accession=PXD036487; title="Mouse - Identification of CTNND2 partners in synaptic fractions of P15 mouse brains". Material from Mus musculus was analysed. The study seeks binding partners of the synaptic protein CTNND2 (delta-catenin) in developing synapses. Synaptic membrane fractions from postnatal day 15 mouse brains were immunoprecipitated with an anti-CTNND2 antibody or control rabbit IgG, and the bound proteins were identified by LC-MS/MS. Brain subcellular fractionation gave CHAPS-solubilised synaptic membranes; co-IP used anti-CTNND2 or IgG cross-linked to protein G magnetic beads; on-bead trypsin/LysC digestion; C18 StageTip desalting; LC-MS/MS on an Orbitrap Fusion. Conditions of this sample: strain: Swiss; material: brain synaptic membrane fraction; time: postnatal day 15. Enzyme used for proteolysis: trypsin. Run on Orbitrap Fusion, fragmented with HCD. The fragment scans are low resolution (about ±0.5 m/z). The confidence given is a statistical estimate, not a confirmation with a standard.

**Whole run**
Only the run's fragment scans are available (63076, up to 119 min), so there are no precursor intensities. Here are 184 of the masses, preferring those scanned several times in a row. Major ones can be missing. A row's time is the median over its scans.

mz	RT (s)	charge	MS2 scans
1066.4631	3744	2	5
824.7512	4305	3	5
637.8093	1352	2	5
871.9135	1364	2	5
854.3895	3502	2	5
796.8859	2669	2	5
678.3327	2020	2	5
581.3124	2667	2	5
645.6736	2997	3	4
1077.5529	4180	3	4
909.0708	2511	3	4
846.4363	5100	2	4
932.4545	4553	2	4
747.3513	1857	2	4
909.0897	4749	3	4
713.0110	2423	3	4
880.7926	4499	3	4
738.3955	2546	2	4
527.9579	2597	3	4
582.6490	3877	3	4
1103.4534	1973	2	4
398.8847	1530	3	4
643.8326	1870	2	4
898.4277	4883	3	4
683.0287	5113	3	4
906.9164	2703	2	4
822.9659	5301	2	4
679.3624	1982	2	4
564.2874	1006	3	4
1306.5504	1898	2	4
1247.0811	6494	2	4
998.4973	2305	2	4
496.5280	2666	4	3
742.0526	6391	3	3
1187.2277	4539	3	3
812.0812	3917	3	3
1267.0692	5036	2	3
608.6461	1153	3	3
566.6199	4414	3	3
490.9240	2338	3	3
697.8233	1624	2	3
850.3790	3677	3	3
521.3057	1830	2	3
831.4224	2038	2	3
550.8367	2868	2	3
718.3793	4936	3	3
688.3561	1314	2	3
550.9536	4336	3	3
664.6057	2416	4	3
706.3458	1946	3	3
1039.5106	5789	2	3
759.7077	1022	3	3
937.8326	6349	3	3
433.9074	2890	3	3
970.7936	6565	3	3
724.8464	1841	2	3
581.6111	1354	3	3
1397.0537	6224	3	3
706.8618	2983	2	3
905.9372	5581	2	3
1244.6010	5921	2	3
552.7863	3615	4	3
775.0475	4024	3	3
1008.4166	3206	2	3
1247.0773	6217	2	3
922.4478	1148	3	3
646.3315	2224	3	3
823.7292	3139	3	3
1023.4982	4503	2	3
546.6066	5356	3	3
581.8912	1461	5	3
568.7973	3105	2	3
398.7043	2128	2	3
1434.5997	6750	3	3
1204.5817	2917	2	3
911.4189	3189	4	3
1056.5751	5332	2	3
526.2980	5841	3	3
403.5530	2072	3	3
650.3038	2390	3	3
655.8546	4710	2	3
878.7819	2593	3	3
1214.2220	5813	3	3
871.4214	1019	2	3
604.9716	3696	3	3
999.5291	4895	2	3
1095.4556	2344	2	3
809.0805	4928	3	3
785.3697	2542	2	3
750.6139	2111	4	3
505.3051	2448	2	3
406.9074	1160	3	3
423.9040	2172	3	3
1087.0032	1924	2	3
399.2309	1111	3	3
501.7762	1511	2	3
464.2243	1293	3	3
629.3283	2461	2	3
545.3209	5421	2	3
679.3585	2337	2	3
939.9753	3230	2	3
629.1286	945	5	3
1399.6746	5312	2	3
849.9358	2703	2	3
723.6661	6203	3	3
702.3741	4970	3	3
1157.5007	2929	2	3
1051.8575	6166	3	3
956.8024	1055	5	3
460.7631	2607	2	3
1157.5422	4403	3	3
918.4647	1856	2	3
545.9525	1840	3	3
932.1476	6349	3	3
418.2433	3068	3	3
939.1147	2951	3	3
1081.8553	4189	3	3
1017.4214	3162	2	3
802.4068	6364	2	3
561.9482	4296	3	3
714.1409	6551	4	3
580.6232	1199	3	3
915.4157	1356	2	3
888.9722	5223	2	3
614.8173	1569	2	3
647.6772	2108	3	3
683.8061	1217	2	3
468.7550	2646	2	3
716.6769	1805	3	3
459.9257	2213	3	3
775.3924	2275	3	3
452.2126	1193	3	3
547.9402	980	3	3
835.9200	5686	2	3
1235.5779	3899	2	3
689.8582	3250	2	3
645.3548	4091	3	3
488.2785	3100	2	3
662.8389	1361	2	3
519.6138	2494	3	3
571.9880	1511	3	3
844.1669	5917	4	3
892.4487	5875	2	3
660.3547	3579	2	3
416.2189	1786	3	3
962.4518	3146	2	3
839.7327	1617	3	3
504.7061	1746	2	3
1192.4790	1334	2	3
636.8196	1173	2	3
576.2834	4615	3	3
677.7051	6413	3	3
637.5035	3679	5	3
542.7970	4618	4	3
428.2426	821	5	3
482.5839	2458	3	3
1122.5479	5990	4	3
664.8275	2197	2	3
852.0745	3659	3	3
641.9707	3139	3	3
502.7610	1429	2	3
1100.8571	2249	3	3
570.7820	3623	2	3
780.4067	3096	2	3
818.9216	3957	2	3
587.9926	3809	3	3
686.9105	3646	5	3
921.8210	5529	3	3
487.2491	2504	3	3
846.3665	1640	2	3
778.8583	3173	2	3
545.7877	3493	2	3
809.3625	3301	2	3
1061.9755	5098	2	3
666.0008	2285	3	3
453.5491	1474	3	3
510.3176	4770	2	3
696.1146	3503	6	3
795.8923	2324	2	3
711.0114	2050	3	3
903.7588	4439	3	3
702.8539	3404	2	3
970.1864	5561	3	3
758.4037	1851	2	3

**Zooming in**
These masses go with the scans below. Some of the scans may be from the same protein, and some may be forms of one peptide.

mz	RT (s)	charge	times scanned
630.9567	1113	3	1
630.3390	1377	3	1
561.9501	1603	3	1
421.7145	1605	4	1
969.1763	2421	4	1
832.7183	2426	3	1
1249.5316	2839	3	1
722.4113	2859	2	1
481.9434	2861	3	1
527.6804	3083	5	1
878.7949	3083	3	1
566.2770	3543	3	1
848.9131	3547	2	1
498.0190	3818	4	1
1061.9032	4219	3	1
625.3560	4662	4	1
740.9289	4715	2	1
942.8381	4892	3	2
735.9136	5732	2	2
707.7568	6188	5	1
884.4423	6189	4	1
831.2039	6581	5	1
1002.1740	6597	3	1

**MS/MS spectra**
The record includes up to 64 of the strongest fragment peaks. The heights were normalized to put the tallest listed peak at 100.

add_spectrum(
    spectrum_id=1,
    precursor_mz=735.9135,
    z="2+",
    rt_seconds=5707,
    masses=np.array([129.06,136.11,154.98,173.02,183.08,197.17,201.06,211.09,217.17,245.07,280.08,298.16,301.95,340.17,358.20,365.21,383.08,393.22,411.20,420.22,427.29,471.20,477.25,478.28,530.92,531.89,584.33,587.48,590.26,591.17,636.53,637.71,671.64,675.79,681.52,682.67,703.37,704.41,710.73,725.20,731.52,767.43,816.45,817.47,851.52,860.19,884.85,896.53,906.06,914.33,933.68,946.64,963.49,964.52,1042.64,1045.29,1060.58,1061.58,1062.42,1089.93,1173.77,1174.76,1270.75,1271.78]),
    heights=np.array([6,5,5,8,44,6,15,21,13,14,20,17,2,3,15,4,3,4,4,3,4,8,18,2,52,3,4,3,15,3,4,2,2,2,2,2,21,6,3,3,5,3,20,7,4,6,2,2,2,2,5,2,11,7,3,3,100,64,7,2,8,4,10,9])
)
Candidates, best first:
* EAPLPFILLGGSEK, near certain, 99%
Annotation:
- y4, 420.22
- y5 +G, 477.25
- y6 +L, 590.26
- y7 +L, 703.37
- y8 +I, 816.45
- y9 +F, 963.49
- y10 +P, 1060.58
- y10^2+, 530.92
- y11 +L, 1173.77
- y11^2+, 587.48
- y12 +P, 1270.75
- b2 +EA, 201.06
- b3 +P, 298.16
- b4 +L, 411.20
- y1-H2O, 129.06
- y10-H2O, 1042.64
- b2-H2O, 183.08
- b3-H2O, 280.08
- b4-H2O, 393.22
- a2, 173.02
- y5 iso1, 478.28
- y6 iso1, 591.17
- y7 iso1, 704.41
- y8 iso1, 817.47
- y9 iso1, 964.52
- y10 iso1, 1061.58
- y11 iso1, 1174.76
- y12 iso1, 1271.78

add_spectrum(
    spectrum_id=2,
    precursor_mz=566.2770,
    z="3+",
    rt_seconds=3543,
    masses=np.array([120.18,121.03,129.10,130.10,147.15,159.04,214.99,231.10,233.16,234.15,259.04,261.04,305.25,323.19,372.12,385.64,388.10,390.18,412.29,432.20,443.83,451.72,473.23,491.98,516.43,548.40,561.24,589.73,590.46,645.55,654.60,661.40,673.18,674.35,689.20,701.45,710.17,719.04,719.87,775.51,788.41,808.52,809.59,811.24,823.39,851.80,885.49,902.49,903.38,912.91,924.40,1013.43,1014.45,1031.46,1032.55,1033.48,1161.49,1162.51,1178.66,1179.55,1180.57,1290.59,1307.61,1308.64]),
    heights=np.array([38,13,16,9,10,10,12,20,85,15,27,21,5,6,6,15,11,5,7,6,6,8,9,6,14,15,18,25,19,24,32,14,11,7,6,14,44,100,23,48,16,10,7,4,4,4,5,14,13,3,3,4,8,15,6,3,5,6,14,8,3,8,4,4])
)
Candidates, best first:
* FLEEFENNLEREK, near certain, 99%
Annotation:
- y1 +K, 147.15
- y3 +RE, 432.20
- y4 +E, 561.24
- y6 +NL, 788.41
- y7 +N, 902.49
- y7^2+, 451.72
- y8 +E, 1031.46
- y8^2+, 516.43
- y9 +F, 1178.66
- y9^2+, 589.73
- y10 +E, 1307.61
- y10^2+, 654.60
- y11^2+ +E, 719.04
- y12^2+ +L, 775.51
- b2 +FL, 261.04
- b3 +E, 390.18
- y1-H2O, 129.10
- y2-NH3, 259.04
- y6-H2O^2+, 385.64
- y7-NH3, 885.49
- y8-H2O, 1013.43
- y8-NH3, 1014.45
- y9-NH3, 1161.49
- y10-NH3, 1290.59
- b3-H2O, 372.12
- a2, 233.16
- immonium F, 120.18
- y8 iso1, 1032.55
- y9 iso1, 1179.55
- y10 iso1, 1308.64

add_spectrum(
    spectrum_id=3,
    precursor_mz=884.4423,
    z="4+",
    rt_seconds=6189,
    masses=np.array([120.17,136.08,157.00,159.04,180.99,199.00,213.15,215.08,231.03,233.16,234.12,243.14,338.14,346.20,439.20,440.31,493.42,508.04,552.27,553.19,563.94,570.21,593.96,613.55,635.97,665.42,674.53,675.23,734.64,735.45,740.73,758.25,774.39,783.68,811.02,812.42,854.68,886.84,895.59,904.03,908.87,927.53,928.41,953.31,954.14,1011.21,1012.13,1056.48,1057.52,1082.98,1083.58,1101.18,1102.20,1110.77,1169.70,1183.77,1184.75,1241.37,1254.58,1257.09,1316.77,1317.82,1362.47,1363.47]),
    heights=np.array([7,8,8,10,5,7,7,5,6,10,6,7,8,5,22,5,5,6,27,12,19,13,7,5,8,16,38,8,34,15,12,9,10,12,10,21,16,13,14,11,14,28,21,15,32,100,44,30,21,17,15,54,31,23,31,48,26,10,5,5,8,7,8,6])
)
Candidates, best first:
* GTSERLTMHLVEEHSVVDPTFIEDFLLTYR, near certain, 99%
Annotation:
- y2 +YR, 338.14
- y3 +T, 439.20
- y4 +L, 552.27
- y5 +L, 665.42
- y6 +F, 812.42
- y7 +D, 927.53
- y8 +E, 1056.48
- y9 +I, 1169.70
- y10 +F, 1316.77
- b2 +GT, 159.04
- b10^2+, 563.94
- b11^2+ +V, 613.55
- b14^2+ +EEH, 811.02
- b15^2+ +S, 854.68
- b15^3+, 570.21
- b16^2+ +V, 904.03
- b17^2+ +V, 953.31
- b17^3+, 635.97
- b18^2+ +D, 1011.21
- b18^3+, 674.53
- b20^3+ +PT, 740.73
- b21^2+ +F, 1183.77
- b24^2+ +IED, 1362.47
- y1-H2O, 157.00
- b20-H2O^2+, 1101.18
- immonium F, 120.17
- immonium Y, 136.08
- y3 iso1, 440.31
- y4 iso1, 553.19
- y7 iso1, 928.41
- y8 iso1, 1057.52
- y10 iso1, 1317.82

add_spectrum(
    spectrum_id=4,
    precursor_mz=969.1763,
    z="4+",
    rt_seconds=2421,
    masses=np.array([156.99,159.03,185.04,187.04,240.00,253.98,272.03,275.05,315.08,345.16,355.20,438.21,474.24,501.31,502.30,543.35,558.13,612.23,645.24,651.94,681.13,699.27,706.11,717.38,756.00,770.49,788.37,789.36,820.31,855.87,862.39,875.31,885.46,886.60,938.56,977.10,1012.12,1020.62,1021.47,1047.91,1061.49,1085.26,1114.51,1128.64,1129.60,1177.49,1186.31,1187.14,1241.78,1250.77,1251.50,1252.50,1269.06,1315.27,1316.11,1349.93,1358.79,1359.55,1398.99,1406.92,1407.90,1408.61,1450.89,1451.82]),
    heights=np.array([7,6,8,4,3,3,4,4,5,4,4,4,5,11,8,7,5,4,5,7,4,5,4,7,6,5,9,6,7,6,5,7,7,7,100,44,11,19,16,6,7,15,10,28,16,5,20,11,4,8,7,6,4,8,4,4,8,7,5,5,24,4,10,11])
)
Candidates, best first:
* ASSDLDQASVSPSEEDSESPSESEKTSDQDFTPEKK, near certain, 99%
Annotation:
- y4, 501.31
- y17^2+, 977.10
- y18^2+ +S, 1020.62
- y19^2+ +E, 1085.26
- y20^2+ +S, 1128.64
- y21^2+ +D, 1186.31
- y22^2+ +E, 1250.77
- y23^2+ +E, 1315.27
- y24^2+ +S, 1358.79
- y25^3+ +P, 938.56
- y26^2+ +S, 1450.89
- b2 +AS, 159.03
- b5 +SDL, 474.24
- b7 +DQ, 717.38
- b8 +A, 788.37
- b9 +S, 875.31
- b11 +VS, 1061.49
- b7-H2O, 699.27

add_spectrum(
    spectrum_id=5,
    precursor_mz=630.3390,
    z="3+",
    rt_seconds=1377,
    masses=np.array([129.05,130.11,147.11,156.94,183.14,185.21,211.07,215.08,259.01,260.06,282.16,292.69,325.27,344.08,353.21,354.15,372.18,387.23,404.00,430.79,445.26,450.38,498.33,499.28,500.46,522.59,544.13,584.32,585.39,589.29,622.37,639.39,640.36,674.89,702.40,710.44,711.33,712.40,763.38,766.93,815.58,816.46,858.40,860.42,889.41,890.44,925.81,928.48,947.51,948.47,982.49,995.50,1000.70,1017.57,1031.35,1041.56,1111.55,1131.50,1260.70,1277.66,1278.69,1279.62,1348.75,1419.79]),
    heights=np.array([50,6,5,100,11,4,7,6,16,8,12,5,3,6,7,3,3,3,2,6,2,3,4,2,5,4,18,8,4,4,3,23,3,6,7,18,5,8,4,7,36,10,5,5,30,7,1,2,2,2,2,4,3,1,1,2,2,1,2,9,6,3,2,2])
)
Candidates, best first:
* MKPLAAPANHGVLGQQEK, near certain, 99%
Annotation:
- y1 +K, 147.11
- y5, 589.29
- y6 +L, 702.40
- y8 +GV, 858.40
- y9 +H, 995.50
- y9^2+, 498.33
- y12 +PAN, 1277.66
- y12^2+, 639.39
- y13 +A, 1348.75
- y13^2+, 674.89
- y13^3+, 450.38
- y14 +A, 1419.79
- y14^2+, 710.44
- y15^2+ +L, 766.93
- y16^2+ +P, 815.58
- y16^3+, 544.13
- y1-H2O, 129.05
- y2-NH3, 259.01
- y3-NH3, 387.23
- b8-NH3, 763.38
- a6, 584.32
- y12 iso1, 1278.69

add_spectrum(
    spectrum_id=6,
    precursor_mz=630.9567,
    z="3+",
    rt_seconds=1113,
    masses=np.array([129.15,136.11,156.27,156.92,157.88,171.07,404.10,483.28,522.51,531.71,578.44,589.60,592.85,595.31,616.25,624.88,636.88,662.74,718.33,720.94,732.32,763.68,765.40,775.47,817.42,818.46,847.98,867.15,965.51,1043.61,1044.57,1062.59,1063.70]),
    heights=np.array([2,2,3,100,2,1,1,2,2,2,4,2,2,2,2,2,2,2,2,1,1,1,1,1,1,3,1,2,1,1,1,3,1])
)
Candidates, best first:
* GTPSSSDSEPEGELGKEGK, toss-up, 60%
Annotation:
- y10^2+, 522.51
- y16^2+, 818.46
- y17^2+ +P, 867.15

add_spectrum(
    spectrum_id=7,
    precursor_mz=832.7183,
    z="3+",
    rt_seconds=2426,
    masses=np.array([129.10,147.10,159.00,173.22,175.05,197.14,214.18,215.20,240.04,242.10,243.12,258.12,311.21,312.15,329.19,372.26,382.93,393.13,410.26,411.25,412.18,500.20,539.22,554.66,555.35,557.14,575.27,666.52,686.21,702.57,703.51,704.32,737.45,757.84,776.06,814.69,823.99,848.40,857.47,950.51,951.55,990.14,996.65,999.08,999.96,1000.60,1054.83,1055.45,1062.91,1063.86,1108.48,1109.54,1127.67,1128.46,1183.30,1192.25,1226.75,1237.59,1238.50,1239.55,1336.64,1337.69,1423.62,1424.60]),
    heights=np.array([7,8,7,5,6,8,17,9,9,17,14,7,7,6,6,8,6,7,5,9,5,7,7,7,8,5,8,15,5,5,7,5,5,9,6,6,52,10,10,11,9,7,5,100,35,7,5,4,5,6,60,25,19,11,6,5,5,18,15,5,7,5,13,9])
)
Candidates, best first:
* LEEQPGEQAPRELAEDEPSTDR, near certain, 99%
Annotation:
- y1 +R, 175.05
- y4^2+ +STD, 240.04
- y5 +P, 575.27
- y7^2+ +DE, 410.26
- y13^2+, 757.84
- y15^2+ +QA, 857.47
- y17^2+ +GE, 950.51
- y18^2+ +P, 999.08
- y18^3+, 666.52
- y19^2+ +Q, 1062.91
- y20^2+ +E, 1127.67
- y21^2+ +E, 1192.25
- b3 +LEE, 372.26
- b4 +Q, 500.20
- y15-H2O^2+, 848.40
- y18-H2O^2+, 990.14

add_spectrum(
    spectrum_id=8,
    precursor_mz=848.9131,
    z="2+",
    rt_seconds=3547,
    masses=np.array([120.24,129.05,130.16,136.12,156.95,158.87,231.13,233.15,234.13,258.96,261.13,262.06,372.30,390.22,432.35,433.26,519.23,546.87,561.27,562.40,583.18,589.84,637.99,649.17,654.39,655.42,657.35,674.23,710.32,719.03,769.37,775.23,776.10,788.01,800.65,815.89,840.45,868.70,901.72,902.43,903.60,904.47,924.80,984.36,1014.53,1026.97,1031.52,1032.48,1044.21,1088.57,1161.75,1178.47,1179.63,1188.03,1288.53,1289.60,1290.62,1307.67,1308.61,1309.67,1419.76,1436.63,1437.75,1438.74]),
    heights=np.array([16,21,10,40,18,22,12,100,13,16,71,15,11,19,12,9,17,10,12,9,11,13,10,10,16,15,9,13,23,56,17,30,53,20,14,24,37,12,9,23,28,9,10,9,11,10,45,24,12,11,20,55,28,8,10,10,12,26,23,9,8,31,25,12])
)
Same neutral mass as scan 2, at another charge and at about the same time. The peaks in common include scan 2's y4, y7, y8, y9, y9^2+, y10, y10^2+ and y11^2+.
Candidates, best first:
* FLEEFENNLEREK, near certain, 99%
Annotation:
- y3 +REK, 432.35
- y4 +E, 561.27
- y5 +L, 674.23
- y7 +NN, 902.43
- y8 +E, 1031.52
- y9 +F, 1178.47
- y9^2+, 589.84
- y10 +E, 1307.67
- y10^2+, 654.39
- y11 +E, 1436.63
- y11^2+, 719.03
- b2 +FL, 261.13
- b3 +E, 390.22
- b4 +E, 519.23
- b12^2+, 776.10
- y1-H2O, 129.05
- y5-NH3, 657.35
- y10-H2O, 1289.60
- a2, 233.15
- y8 iso1, 1032.48
- y9 iso1, 1179.63
- y10 iso1, 1308.61
- y11 iso1, 1437.75

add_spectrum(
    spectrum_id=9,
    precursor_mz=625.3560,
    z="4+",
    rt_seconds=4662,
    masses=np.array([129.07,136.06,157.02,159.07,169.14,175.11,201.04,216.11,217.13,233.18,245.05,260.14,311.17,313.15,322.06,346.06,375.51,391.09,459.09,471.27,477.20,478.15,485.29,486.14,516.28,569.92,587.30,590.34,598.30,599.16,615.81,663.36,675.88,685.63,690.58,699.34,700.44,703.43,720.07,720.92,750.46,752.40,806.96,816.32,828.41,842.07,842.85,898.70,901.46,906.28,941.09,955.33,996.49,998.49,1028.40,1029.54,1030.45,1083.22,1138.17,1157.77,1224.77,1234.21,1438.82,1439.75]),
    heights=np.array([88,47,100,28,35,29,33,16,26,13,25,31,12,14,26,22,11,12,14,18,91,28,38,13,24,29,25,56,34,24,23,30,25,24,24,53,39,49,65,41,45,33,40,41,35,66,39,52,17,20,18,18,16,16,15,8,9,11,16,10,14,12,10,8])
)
Relative to scan 1, the neutral mass is about 1027.58 Da heavier. The peaks in common include scan 1's y5, y6, y7, y8 and y11^2+. Moved by the same mass: that scan's b4 to 1438.82 (b13 here).
Candidates, best first:
* LMTLTKPSREAPLPFILLGGSEK, near certain, 99%
Annotation:
- y5, 477.20
- y6 +L, 590.34
- y7 +L, 703.43
- y8 +I, 816.32
- y11^2+ +LPF, 587.30
- y17^2+, 906.28
- y21^3+, 752.40
- b2 +LM, 245.05
- b9, 1028.40
- b10 +E, 1157.77
- b12^2+ +AP, 663.36
- b13 +L, 1438.82
- b13^2+, 720.07
- b15^2+ +PF, 842.07
- b16^2+ +I, 898.70
- b17^2+ +L, 955.33
- y1-H2O, 129.07
- a2, 217.13
- b3 or y3-NH3, 346.06
- b4 or y5-H2O, 459.09
- y5 iso1, 478.15
- b9 iso1, 1029.54
- b13 iso1, 1439.75

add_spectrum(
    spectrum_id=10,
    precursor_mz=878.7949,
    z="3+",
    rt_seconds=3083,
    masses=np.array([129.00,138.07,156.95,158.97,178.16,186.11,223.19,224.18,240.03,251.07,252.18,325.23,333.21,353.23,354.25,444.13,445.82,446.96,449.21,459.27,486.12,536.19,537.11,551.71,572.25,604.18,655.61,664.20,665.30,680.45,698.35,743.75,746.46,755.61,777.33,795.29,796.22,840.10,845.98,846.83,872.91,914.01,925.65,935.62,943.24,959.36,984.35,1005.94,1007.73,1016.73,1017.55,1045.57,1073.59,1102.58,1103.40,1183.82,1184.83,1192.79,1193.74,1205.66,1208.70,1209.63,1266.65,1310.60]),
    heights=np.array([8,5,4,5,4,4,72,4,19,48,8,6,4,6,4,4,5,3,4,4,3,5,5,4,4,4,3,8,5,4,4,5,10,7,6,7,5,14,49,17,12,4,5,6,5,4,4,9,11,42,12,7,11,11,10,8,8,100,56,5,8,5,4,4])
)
Candidates, best first:
* HIPAALPVSGTLSSSNPDLLQSHHR, near certain, 99%
Annotation:
- y3 +HHR, 449.21
- y4 +S, 536.19
- y5 +Q, 664.20
- y6 +L, 777.33
- y7^2+ +L, 445.82
- y9 +PD, 1102.58
- y15^2+, 845.98
- y19^2+, 1016.73
- y23^2+, 1192.79
- b2 +HI, 251.07
- y19-H2O^2+, 1007.73
- y23-H2O^2+, 1183.82
- a2, 223.19

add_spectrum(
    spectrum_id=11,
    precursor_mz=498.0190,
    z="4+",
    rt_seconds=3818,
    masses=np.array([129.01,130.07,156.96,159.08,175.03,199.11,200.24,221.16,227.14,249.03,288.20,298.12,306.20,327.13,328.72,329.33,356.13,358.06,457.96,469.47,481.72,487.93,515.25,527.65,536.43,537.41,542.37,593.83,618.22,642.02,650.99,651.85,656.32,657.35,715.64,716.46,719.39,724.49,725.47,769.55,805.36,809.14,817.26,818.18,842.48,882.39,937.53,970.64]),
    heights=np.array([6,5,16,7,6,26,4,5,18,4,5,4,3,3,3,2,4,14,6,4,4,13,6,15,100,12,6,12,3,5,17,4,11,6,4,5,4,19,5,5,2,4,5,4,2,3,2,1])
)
Candidates, best first:
* LLEWFNDPSLRDKVTR, near certain, 99%
Annotation:
- y1 +R, 175.03
- y5, 618.22
- y8^2+ +SLR, 487.93
- y9^2+ +P, 536.43
- y10^2+ +D, 593.83
- y11^2+ +N, 650.99
- y12^2+ +F, 724.49
- b2 +LL, 227.14
- b3 +E, 356.13
- b4 +W, 542.37
- y1-H2O, 156.96
- a2, 199.11
- y9^3+ or y3-NH3, 358.06
- y9-H2O^2+ or y9-NH3^2+, 527.65
- immonium W, 159.08

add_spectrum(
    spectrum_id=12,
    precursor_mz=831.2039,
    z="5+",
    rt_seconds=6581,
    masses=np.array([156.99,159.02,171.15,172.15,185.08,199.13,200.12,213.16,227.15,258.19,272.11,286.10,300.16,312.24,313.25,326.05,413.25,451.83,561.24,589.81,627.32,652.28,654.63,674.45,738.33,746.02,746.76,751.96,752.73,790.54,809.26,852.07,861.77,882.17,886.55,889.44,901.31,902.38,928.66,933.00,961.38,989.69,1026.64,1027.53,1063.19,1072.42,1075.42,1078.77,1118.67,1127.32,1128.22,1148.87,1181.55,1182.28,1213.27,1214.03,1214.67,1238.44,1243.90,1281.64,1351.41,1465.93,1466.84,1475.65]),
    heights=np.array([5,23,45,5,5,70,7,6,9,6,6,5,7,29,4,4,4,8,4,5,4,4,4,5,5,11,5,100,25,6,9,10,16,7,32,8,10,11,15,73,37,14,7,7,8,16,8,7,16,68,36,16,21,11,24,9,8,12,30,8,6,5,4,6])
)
Relative to scan 8, the neutral mass is about 2455.17 Da heavier. The peaks in common include that scan's y4, y5, y7 and y9^2+.
Candidates, best first:
* VVLLWVNNHFNDFEGDPAMTRFLEEFENNLEREK, near certain, 99%
Annotation:
- y4, 561.24
- y5 +L, 674.45
- y7 +NN, 902.38
- y7^2+, 451.83
- y9^2+ +FE, 589.81
- y17^2+, 1078.77
- y18^2+ +P, 1127.32
- y18^3+, 751.96
- y20^2+ +GD, 1213.27
- y20^3+, 809.26
- y21^3+ +E, 852.07
- y22^2+ +F, 1351.41
- y22^3+, 901.31
- y24^2+ +ND, 1465.93
- y26^3+ +HF, 1072.42
- y29^3+ +VNN, 1181.55
- b2 +VV, 199.13
- b3 +L, 312.24
- b9, 1075.42
- y2-H2O, 258.19
- a2, 171.15
- immonium W, 159.02

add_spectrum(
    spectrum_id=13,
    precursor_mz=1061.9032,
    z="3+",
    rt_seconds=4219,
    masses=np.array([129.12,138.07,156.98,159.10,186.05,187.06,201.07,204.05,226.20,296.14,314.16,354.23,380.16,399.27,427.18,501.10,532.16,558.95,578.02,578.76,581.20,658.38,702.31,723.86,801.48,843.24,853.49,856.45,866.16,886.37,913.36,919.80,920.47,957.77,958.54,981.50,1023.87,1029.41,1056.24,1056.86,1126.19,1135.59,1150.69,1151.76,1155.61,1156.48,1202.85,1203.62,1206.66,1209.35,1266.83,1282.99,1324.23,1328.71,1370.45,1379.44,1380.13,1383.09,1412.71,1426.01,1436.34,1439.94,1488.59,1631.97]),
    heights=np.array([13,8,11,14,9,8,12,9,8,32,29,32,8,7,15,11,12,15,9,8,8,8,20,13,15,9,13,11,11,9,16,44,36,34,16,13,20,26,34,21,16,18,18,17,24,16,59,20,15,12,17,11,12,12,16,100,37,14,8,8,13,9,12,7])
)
Candidates, best first:
* ISILPQKPYNDIGIGQSQDDSIVGLRQTK, near certain, 99%
Annotation:
- y4, 532.16
- y6 +GL, 702.31
- y7 +V, 801.48
- y10^2+ +DSI, 558.95
- y13^2+ +SQD, 723.86
- y15 +GQ, 1631.97
- y22^2+, 1202.85
- y23^2+ +K, 1266.83
- y25^2+ +PQ, 1379.44
- y25^3+, 919.80
- b2 +IS, 201.07
- b3 +I, 314.16
- b4 +L, 427.18
- b10^2+, 578.02
- b13 +DIG, 1439.94
- b17^2+, 913.36
- b21^2+, 1135.59
- y1-H2O, 129.12
- y25-H2O^2+, 1370.45
- b3-H2O, 296.14
- a4, 399.27
- y26^3+ or y18^2+, 957.77
- parent-H2O^3+, 1056.24

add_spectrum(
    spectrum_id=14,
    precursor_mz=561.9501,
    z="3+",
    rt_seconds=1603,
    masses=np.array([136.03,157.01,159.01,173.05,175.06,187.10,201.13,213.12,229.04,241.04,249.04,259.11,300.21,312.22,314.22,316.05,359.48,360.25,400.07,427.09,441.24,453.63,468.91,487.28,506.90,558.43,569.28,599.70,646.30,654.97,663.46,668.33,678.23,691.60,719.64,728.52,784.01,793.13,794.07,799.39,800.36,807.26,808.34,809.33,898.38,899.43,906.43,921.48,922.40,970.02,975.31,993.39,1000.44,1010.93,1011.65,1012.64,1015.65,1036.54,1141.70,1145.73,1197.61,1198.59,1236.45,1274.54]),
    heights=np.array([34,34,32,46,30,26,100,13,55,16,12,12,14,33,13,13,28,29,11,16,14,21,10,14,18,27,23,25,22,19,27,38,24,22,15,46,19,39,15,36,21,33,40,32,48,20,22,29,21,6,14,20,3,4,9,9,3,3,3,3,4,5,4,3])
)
Candidates, best first:
* VEEEGEIVMVKEHR, near certain, 99%
Annotation:
- y1 +R, 175.06
- y2 +H, 312.22
- y3 +E, 441.24
- y4 +K, 569.28
- y5 +V, 668.33
- y6 +M, 799.39
- y7 +V, 898.38
- y7^3+, 300.21
- y8 +I, 1011.65
- y10 +GE, 1197.61
- y10^2+, 599.70
- y12^2+ +EE, 728.52
- y13^2+ +E, 793.13
- b2 +VE, 229.04
- b4 +EE, 487.28
- b10^2+, 558.43
- y11-H2O^2+, 654.97
- y13-H2O^2+, 784.01
- a2, 201.13
- y1-H2O or y2^2+, 157.01
- y10^3+ or y6^2+, 400.07
- y6 iso1, 800.36
- y7 iso1, 899.43

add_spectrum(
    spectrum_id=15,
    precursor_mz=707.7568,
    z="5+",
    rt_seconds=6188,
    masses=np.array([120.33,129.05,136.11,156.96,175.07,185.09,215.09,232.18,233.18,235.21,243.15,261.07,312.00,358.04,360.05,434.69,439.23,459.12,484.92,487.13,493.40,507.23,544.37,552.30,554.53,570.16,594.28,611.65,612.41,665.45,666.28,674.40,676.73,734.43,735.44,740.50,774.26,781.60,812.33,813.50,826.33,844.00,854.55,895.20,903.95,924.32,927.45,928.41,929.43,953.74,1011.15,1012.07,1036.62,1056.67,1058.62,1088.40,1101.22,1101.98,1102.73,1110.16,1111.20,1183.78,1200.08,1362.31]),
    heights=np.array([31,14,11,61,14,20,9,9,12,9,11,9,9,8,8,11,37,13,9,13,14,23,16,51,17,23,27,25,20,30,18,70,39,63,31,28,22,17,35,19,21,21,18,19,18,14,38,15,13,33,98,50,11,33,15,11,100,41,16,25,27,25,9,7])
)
The same neutral mass as scan 3, at another charge and at about the same time. Recurring here: that scan's b21^2+, b24^2+, y3, y4, y5, y6, y7 and y8.
Candidates, best first:
* GTSERLTMHLVEEHSVVDPTFIEDFLLTYR, very likely, 90%
Annotation:
- y1 +R, 175.07
- y3 +TY, 439.23
- y4 +L, 552.30
- y5 +L, 665.45
- y6 +F, 812.33
- y7 +D, 927.45
- y8 +E, 1056.67
- b9^2+, 507.23
- b15^2+, 854.55
- b15^3+, 570.16
- b16^2+ +V, 903.95
- b17^2+ +V, 953.74
- b18^2+ +D, 1011.15
- b18^3+, 674.40
- b20^2+ +PT, 1110.16
- b20^3+, 740.50
- b21^2+ +F, 1183.78
- b24^2+ +IED, 1362.31
- y1-H2O, 156.96
- b20-H2O^2+, 1101.22
- immonium F, 120.33
- immonium Y, 136.11
- y6 iso1, 813.50
- y7 iso1, 928.41

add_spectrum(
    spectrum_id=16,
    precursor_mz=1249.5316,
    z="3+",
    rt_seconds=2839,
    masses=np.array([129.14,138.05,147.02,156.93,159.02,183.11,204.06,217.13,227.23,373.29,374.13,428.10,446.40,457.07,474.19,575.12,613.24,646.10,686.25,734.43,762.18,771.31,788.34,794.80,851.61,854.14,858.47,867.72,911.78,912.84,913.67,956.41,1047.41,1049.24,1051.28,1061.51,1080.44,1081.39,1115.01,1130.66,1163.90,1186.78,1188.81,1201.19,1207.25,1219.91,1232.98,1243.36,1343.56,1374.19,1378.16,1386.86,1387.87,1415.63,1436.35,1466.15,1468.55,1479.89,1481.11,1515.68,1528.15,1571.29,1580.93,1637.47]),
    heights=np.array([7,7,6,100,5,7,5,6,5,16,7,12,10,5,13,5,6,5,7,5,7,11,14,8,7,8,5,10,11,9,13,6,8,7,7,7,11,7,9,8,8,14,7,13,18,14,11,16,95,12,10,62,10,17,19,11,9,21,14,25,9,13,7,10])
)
Candidates, best first:
* ASSDLDQASVSPSEEDSESPSESEKTSDQDFTPEK via the M+1 peak, toss-up, 50%
* ASSDLDQASVSPSEEDSESPSESEKTSDQ[+0.9840]DFTPEK, toss-up, 40%
The 1 Da shift has two readings: isotope or deamidation.
Annotation (first sequence):
- y1 +K, 147.02
- y3 +PE, 373.29
- y21^2+, 1186.78
- y24^2+ +PSE, 1343.56
- y25^2+ +S, 1386.86
- y26^2+ +V, 1436.35
- y27^2+ +S, 1479.89
- b2 +AS, 159.02
- b8, 788.34
- b11 +SVS, 1061.51
- y1-H2O, 129.14
- b8-NH3, 771.31
- y4 or b5, 474.19
- parent-H2O^3+, 1243.36

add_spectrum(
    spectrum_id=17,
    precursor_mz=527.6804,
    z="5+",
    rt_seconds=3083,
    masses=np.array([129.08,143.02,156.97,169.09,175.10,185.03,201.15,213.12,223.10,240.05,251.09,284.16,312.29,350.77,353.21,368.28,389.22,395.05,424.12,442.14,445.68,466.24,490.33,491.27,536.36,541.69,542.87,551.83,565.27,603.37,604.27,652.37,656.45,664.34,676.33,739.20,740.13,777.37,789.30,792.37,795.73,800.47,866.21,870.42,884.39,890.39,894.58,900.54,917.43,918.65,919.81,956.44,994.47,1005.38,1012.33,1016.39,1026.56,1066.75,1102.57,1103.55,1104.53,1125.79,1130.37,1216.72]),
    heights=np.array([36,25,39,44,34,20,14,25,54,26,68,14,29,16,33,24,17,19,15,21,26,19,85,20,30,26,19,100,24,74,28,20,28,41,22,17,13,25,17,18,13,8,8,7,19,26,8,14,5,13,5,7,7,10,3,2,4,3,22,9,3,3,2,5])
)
Same neutral mass as scan 10, in a different charge state and at about the same time. Recurring here: that scan's b2, y4, y5, y6, y7^2+, y9 and y19^2+.
Candidates, best first:
* HIPAALPVSGTLSSSNPDLLQSHHR, near certain, 99%
Annotation:
- y1 +R, 175.10
- y2 +H, 312.29
- y4 +SH, 536.36
- y5 +Q, 664.34
- y6 +L, 777.37
- y6^2+, 389.22
- y7 +L, 890.39
- y7^2+, 445.68
- y8 +D, 1005.38
- y9 +P, 1102.57
- y9^2+, 551.83
- y11^2+ +SN, 652.37
- y17^2+, 918.65
- y19^2+ +PV, 1016.39
- b2 +HI, 251.09
- b5 +PAA, 490.33
- b6 +L, 603.37
- b7^2+ +P, 350.77
- b11-H2O, 1026.56
- a2, 223.10
- y2^2+ or y1-H2O, 156.97
- y23^3+ or y14^2+, 795.73
- b5 iso1, 491.27
- b6 iso1, 604.27
- y9 iso1, 1103.55

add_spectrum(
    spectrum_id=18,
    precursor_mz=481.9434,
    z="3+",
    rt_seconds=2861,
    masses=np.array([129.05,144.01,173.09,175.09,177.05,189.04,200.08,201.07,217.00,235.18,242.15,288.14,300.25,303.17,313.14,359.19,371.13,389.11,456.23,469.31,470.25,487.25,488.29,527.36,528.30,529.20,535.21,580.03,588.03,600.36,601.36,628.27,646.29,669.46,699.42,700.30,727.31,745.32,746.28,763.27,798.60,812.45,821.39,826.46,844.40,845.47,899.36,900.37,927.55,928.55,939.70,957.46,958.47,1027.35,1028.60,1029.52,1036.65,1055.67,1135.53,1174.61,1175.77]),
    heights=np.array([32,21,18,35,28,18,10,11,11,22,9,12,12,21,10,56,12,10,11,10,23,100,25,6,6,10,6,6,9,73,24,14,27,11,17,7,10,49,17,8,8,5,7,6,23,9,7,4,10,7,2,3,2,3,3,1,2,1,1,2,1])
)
Candidates, best first:
* DTTAKEVVIQAIR, near certain, 99%
Annotation:
- y1 +R, 175.09
- y2 +I, 288.14
- y3 +A, 359.19
- y4 +Q, 487.25
- y5 +I, 600.36
- y6 +V, 699.42
- y7 +V, 798.60
- y8 +E, 927.55
- y9 +K, 1055.67
- y9^2+, 528.30
- b2 +DT, 217.00
- b4 +TA, 389.11
- b6 +KE, 646.29
- b7 +V, 745.32
- b8 +V, 844.40
- b9 +I, 957.46
- y4-H2O, 469.31
- b4-H2O, 371.13
- b6-H2O, 628.27
- b7-H2O, 727.31
- b8-H2O, 826.46
- a2, 189.04
- y4-NH3 or b9-H2O^2+, 470.25
- y4 iso1, 488.29
- y5 iso1, 601.36
- y6 iso1, 700.30
- b7 iso1, 746.28
- b8 iso1, 845.47
- y8 iso1, 928.55
- b9 iso1, 958.47

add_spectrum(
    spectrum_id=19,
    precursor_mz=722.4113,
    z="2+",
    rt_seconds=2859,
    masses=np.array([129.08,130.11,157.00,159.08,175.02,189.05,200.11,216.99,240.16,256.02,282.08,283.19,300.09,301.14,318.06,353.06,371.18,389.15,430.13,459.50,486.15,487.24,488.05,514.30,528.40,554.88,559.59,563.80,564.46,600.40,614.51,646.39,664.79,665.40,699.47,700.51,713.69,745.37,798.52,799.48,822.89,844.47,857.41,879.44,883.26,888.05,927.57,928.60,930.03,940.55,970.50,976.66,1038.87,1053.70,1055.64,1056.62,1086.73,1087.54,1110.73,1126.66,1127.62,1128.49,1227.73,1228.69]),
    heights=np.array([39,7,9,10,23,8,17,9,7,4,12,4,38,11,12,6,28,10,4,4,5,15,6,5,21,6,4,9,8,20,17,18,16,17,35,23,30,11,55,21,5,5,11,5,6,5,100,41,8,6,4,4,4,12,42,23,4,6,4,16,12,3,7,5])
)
The same neutral mass as scan 18, at another charge and at about the same time. Recurring here: that scan's y1, y4, y5, y6, y7, y8, y9 and y9^2+.
Candidates, best first:
* DTTAKEVVIQAIR, near certain, 99%
Annotation:
- y1 +R, 175.02
- y4 +QAI, 487.24
- y5 +I, 600.40
- y6 +V, 699.47
- y7 +V, 798.52
- y8 +E, 927.57
- y9 +K, 1055.64
- y9^2+, 528.40
- y10 +A, 1126.66
- y10^2+, 563.80
- y11 +T, 1227.73
- y11^2+, 614.51
- y12^2+ +T, 665.40
- b2 +DT, 216.99
- b3 +T, 318.06
- b4 +A, 389.15
- b6 +KE, 646.39
- b7 +V, 745.37
- b8 +V, 844.47
- y10-H2O^2+, 554.88
- b3-H2O, 300.09
- b4-H2O, 371.18
- b9-NH3, 940.55
- a2, 189.05
- parent-H2O^2+, 713.69
- y4 iso1, 488.05
- y7 iso1, 799.48
- y8 iso1, 928.60
- y9 iso1, 1056.62
- y10 iso1, 1127.62
- y11 iso1, 1228.69

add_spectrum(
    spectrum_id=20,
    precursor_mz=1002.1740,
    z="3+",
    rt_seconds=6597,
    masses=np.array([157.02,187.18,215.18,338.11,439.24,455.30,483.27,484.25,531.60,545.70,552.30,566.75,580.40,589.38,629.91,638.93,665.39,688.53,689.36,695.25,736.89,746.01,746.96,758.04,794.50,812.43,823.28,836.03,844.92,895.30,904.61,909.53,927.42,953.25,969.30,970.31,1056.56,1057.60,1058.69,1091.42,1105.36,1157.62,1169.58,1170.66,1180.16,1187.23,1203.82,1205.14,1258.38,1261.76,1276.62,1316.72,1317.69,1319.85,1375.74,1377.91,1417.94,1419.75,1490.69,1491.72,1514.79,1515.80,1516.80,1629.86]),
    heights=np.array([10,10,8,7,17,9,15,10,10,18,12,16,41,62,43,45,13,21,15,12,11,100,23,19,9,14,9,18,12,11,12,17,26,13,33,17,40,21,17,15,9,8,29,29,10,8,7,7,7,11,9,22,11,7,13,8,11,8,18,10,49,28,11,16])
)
Compared with scan 3, this peptide measures about 530.24 Da lighter. Recurring here: scan 3's y3, y4, y5, y6, y7, y8, y9 and y10. Shifted by that mass, divided by the ion's charge: that scan's b14^2+ to 545.70 (b9^2+ here), b15^2+ to 589.38 (b10^2+ here), b16^2+ to 638.93 (b11^2+ here), b17^2+ to 688.53 (b12^2+ here), b18^2+ to 746.01 (b13^2+ here).
Candidates, best first:
* LTMHLVEEHSVVDPTFIEDFLLTYR, near certain, 99%
Annotation:
- y2 +YR, 338.11
- y3 +T, 439.24
- y4 +L, 552.30
- y5 +L, 665.39
- y6 +F, 812.43
- y7 +D, 927.42
- y8 +E, 1056.56
- y9 +I, 1169.58
- y10 +F, 1316.72
- y12 +PT, 1514.79
- y12^2+, 758.04
- y13 +D, 1629.86
- y18^2+, 1091.42
- y20^2+ +VE, 1205.14
- y21^2+ +L, 1261.76
- b2 +LT, 215.18
- b4 +MH, 483.27
- b6 +LV, 695.25
- b9^2+ +EEH, 545.70
- b10^2+ +S, 589.38
- b11 +V, 1276.62
- b11^2+, 638.93
- b12 +V, 1375.74
- b12^2+, 688.53
- b13 +D, 1490.69
- b13^2+, 746.01
- b15^2+ +PT, 844.92
- y1-H2O, 157.02
- b10-H2O^2+, 580.40
- b11-H2O^2+, 629.91
- b13-H2O^2+, 736.89
- a2, 187.18
- b14^2+ or y6-H2O, 794.50
- b16-H2O^2+ or y7-H2O, 909.53
- y8 iso1, 1057.60
- y10 iso1, 1317.69
- b13 iso1, 1491.72
- y12 iso1, 1515.80

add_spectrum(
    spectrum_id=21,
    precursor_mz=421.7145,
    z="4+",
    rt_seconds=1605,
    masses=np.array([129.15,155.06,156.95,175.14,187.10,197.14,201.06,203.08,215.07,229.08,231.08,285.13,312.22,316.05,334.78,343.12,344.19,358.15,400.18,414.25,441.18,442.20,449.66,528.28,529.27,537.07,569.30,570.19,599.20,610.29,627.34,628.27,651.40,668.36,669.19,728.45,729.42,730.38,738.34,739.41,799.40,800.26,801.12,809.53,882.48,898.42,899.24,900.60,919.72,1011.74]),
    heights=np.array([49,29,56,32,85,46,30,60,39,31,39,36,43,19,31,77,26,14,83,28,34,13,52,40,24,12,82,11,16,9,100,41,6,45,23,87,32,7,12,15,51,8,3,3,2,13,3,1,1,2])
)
Same neutral mass as scan 14, in a different charge state and at about the same time. Recurring here: that scan's y1, y2, y3, y4, y5, y6, y7 and y12^2+.
Candidates, best first:
* VEEEGEIVMVKEHR, near certain, 99%
Annotation:
- y1 +R, 175.14
- y2 +H, 312.22
- y3 +E, 441.18
- y4 +K, 569.30
- y4^2+, 285.13
- y5 +V, 668.36
- y5^2+, 334.78
- y6 +M, 799.40
- y7 +V, 898.42
- y7^2+, 449.66
- y10^2+ +GEI, 599.20
- y12^2+ +EE, 728.45
- b2 +VE, 229.08
- b3 +E, 358.15
- y5-NH3, 651.40
- a2, 201.06
- y10^3+ or y6^2+, 400.18
- y3 iso1, 442.20
- y4 iso1, 570.19
- y5 iso1, 669.19
- y6 iso1, 800.26
- y7 iso1, 899.24

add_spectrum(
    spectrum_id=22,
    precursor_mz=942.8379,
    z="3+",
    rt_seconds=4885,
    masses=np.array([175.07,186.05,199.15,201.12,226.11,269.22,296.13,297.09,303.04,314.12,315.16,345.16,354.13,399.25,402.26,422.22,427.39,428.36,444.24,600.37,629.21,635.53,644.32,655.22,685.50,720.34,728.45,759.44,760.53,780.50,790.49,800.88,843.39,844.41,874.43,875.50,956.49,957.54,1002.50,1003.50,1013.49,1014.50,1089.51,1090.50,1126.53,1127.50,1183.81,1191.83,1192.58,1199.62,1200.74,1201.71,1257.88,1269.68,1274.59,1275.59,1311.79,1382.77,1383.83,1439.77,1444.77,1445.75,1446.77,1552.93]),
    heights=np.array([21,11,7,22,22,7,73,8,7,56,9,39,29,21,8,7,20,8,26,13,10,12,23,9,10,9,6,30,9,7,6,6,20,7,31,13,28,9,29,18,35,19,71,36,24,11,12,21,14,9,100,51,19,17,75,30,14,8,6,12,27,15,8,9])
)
Relative to scan 13, this peptide measures about 357.20 Da lighter. Recurring here: scan 13's b2, b3, b4 and b13. Moved by the same mass, divided by the ion's charge: scan 13's y4 to 175.07 (y1 here), y6 to 345.16 (y3 here), y7 to 444.24 (y4 here), y15 to 1274.59 (y12 here), y25^2+ to 1200.74 (y22^2+ here).
Candidates, best first:
* ISILPQKPYNDIGIGQSQDDSIVGLR, near certain, 99%
Annotation:
- y1 +R, 175.07
- y3 +GL, 345.16
- y4 +V, 444.24
- y6 +SI, 644.32
- y7 +D, 759.44
- y8 +D, 874.43
- y9 +Q, 1002.50
- y10 +S, 1089.51
- y12 +GQ, 1274.59
- y14 +GI, 1444.77
- y22^2+, 1200.74
- y22^3+, 800.88
- b2 +IS, 201.12
- b3 +I, 314.12
- b4 +L, 427.39
- b7 +PQK, 780.50
- b11, 1269.68
- b11^2+, 635.53
- b12 +I, 1382.77
- b13 +G, 1439.77
- b13^2+, 720.34
- b14 +I, 1552.93
- y11-H2O, 1199.62
- y13-H2O^2+, 685.50
- b3-H2O, 296.13
- a4, 399.25
- b21-H2O^2+ or a10, 1126.53
- b4 iso1, 428.36
- y7 iso1, 760.53
- y8 iso1, 875.50
- y9 iso1, 1003.50
- y10 iso1, 1090.50
- y12 iso1, 1275.59
- b12 iso1, 1383.83
- y14 iso1, 1445.75

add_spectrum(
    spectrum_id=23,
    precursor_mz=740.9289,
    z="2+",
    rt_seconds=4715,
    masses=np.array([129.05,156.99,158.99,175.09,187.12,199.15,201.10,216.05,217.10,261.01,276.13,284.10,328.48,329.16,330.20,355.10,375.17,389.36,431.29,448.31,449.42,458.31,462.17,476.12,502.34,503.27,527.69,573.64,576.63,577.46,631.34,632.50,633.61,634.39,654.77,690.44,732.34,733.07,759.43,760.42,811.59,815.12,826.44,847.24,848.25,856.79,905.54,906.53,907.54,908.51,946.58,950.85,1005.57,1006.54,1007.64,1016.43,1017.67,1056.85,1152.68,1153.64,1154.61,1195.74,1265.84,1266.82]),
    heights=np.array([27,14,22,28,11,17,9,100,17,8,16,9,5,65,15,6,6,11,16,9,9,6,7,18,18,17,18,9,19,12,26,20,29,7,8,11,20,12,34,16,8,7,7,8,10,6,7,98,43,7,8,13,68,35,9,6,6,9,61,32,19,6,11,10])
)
Candidates, best first:
* TNLFVFKELLTR, near certain, 99%
Annotation:
- y1 +R, 175.09
- y2 +T, 276.13
- y3 +L, 389.36
- y4 +L, 502.34
- y5 +E, 631.34
- y6 +K, 759.43
- y7 +F, 906.53
- y8 +V, 1005.57
- y9 +F, 1152.68
- y10 +L, 1265.84
- y10^2+, 633.61
- y11^2+ +N, 690.44
- b2 +TN, 216.05
- b3 +L, 329.16
- b4 +F, 476.12
- y1-H2O, 156.99
- b2-NH3, 199.15
- b4-H2O, 458.31
- a4, 448.31
- y6 iso1, 760.42
- y7 iso1, 907.54
- y8 iso1, 1006.54
- y9 iso1, 1153.64
- y10 iso1, 1266.82

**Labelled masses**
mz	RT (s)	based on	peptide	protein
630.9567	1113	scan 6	GTPSSSDSEPEGELGKEGK (uncertain)	Hdgfl2, if the peptide is right
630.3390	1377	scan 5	MKPLAAPANHGVLGQQEK	Rapgef2
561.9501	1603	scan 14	VEEEGEIVMVKEHR	Rapgef2
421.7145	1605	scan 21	VEEEGEIVMVKEHR	Rapgef2
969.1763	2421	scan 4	ASSDLDQASVSPSEEDSESPSESEKTSDQDFTPEKK	Hdgfl2
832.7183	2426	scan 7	LEEQPGEQAPRELAEDEPSTDR	Hdgfl2
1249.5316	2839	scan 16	ASSDLDQASVSPSEEDSESPSESEKTSDQDFTPEK via the M+1 peak (uncertain)	Hdgfl2
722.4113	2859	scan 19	DTTAKEVVIQAIR	Rapgef2
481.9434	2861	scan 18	DTTAKEVVIQAIR	Rapgef2
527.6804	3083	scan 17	HIPAALPVSGTLSSSNPDLLQSHHR	Rapgef2
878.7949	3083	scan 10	HIPAALPVSGTLSSSNPDLLQSHHR	Rapgef2
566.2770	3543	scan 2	FLEEFENNLEREK	Rapgef2
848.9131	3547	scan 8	FLEEFENNLEREK	Rapgef2
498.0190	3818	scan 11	LLEWFNDPSLRDKVTR	Rapgef2
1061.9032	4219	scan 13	ISILPQKPYNDIGIGQSQDDSIVGLRQTK	Rapgef2
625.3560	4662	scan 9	LMTLTKPSREAPLPFILLGGSEK	Rapgef2
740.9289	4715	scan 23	TNLFVFKELLTR	Rapgef2
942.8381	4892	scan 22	ISILPQKPYNDIGIGQSQDDSIVGLR	Rapgef2
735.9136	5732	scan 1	EAPLPFILLGGSEK	Rapgef2
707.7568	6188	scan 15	GTSERLTMHLVEEHSVVDPTFIEDFLLTYR	Rapgef2
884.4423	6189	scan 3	GTSERLTMHLVEEHSVVDPTFIEDFLLTYR	Rapgef2
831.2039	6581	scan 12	VVLLWVNNHFNDFEGDPAMTRFLEEFENNLEREK	Rapgef2
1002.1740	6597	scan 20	LTMHLVEEHSVVDPTFIEDFLLTYR	Rapgef2

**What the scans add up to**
- Scans 1, 2, 3, 5, 8, 9, 10, 11, 12, 13, 14, 15, 17, 18, 19, 20, 21, 22 and 23: 14 peptides of Rap guanine nucleotide exchange factor 2 (Rapgef2, Q8CHG7). These scans cover residues 1-18, 245-258, 274-303, 316-365, 385-407, 465-476, 542-595 and 627-639 of its 1496 residues.
- Scans 4, 7 and 16: 3 peptides of Hepatoma-derived growth factor-related protein 2 (Hdgfl2, Q3UMU9). These scans cover residues 173-208 and 572-593 of its 669 residues. Scan 6 may belong here too.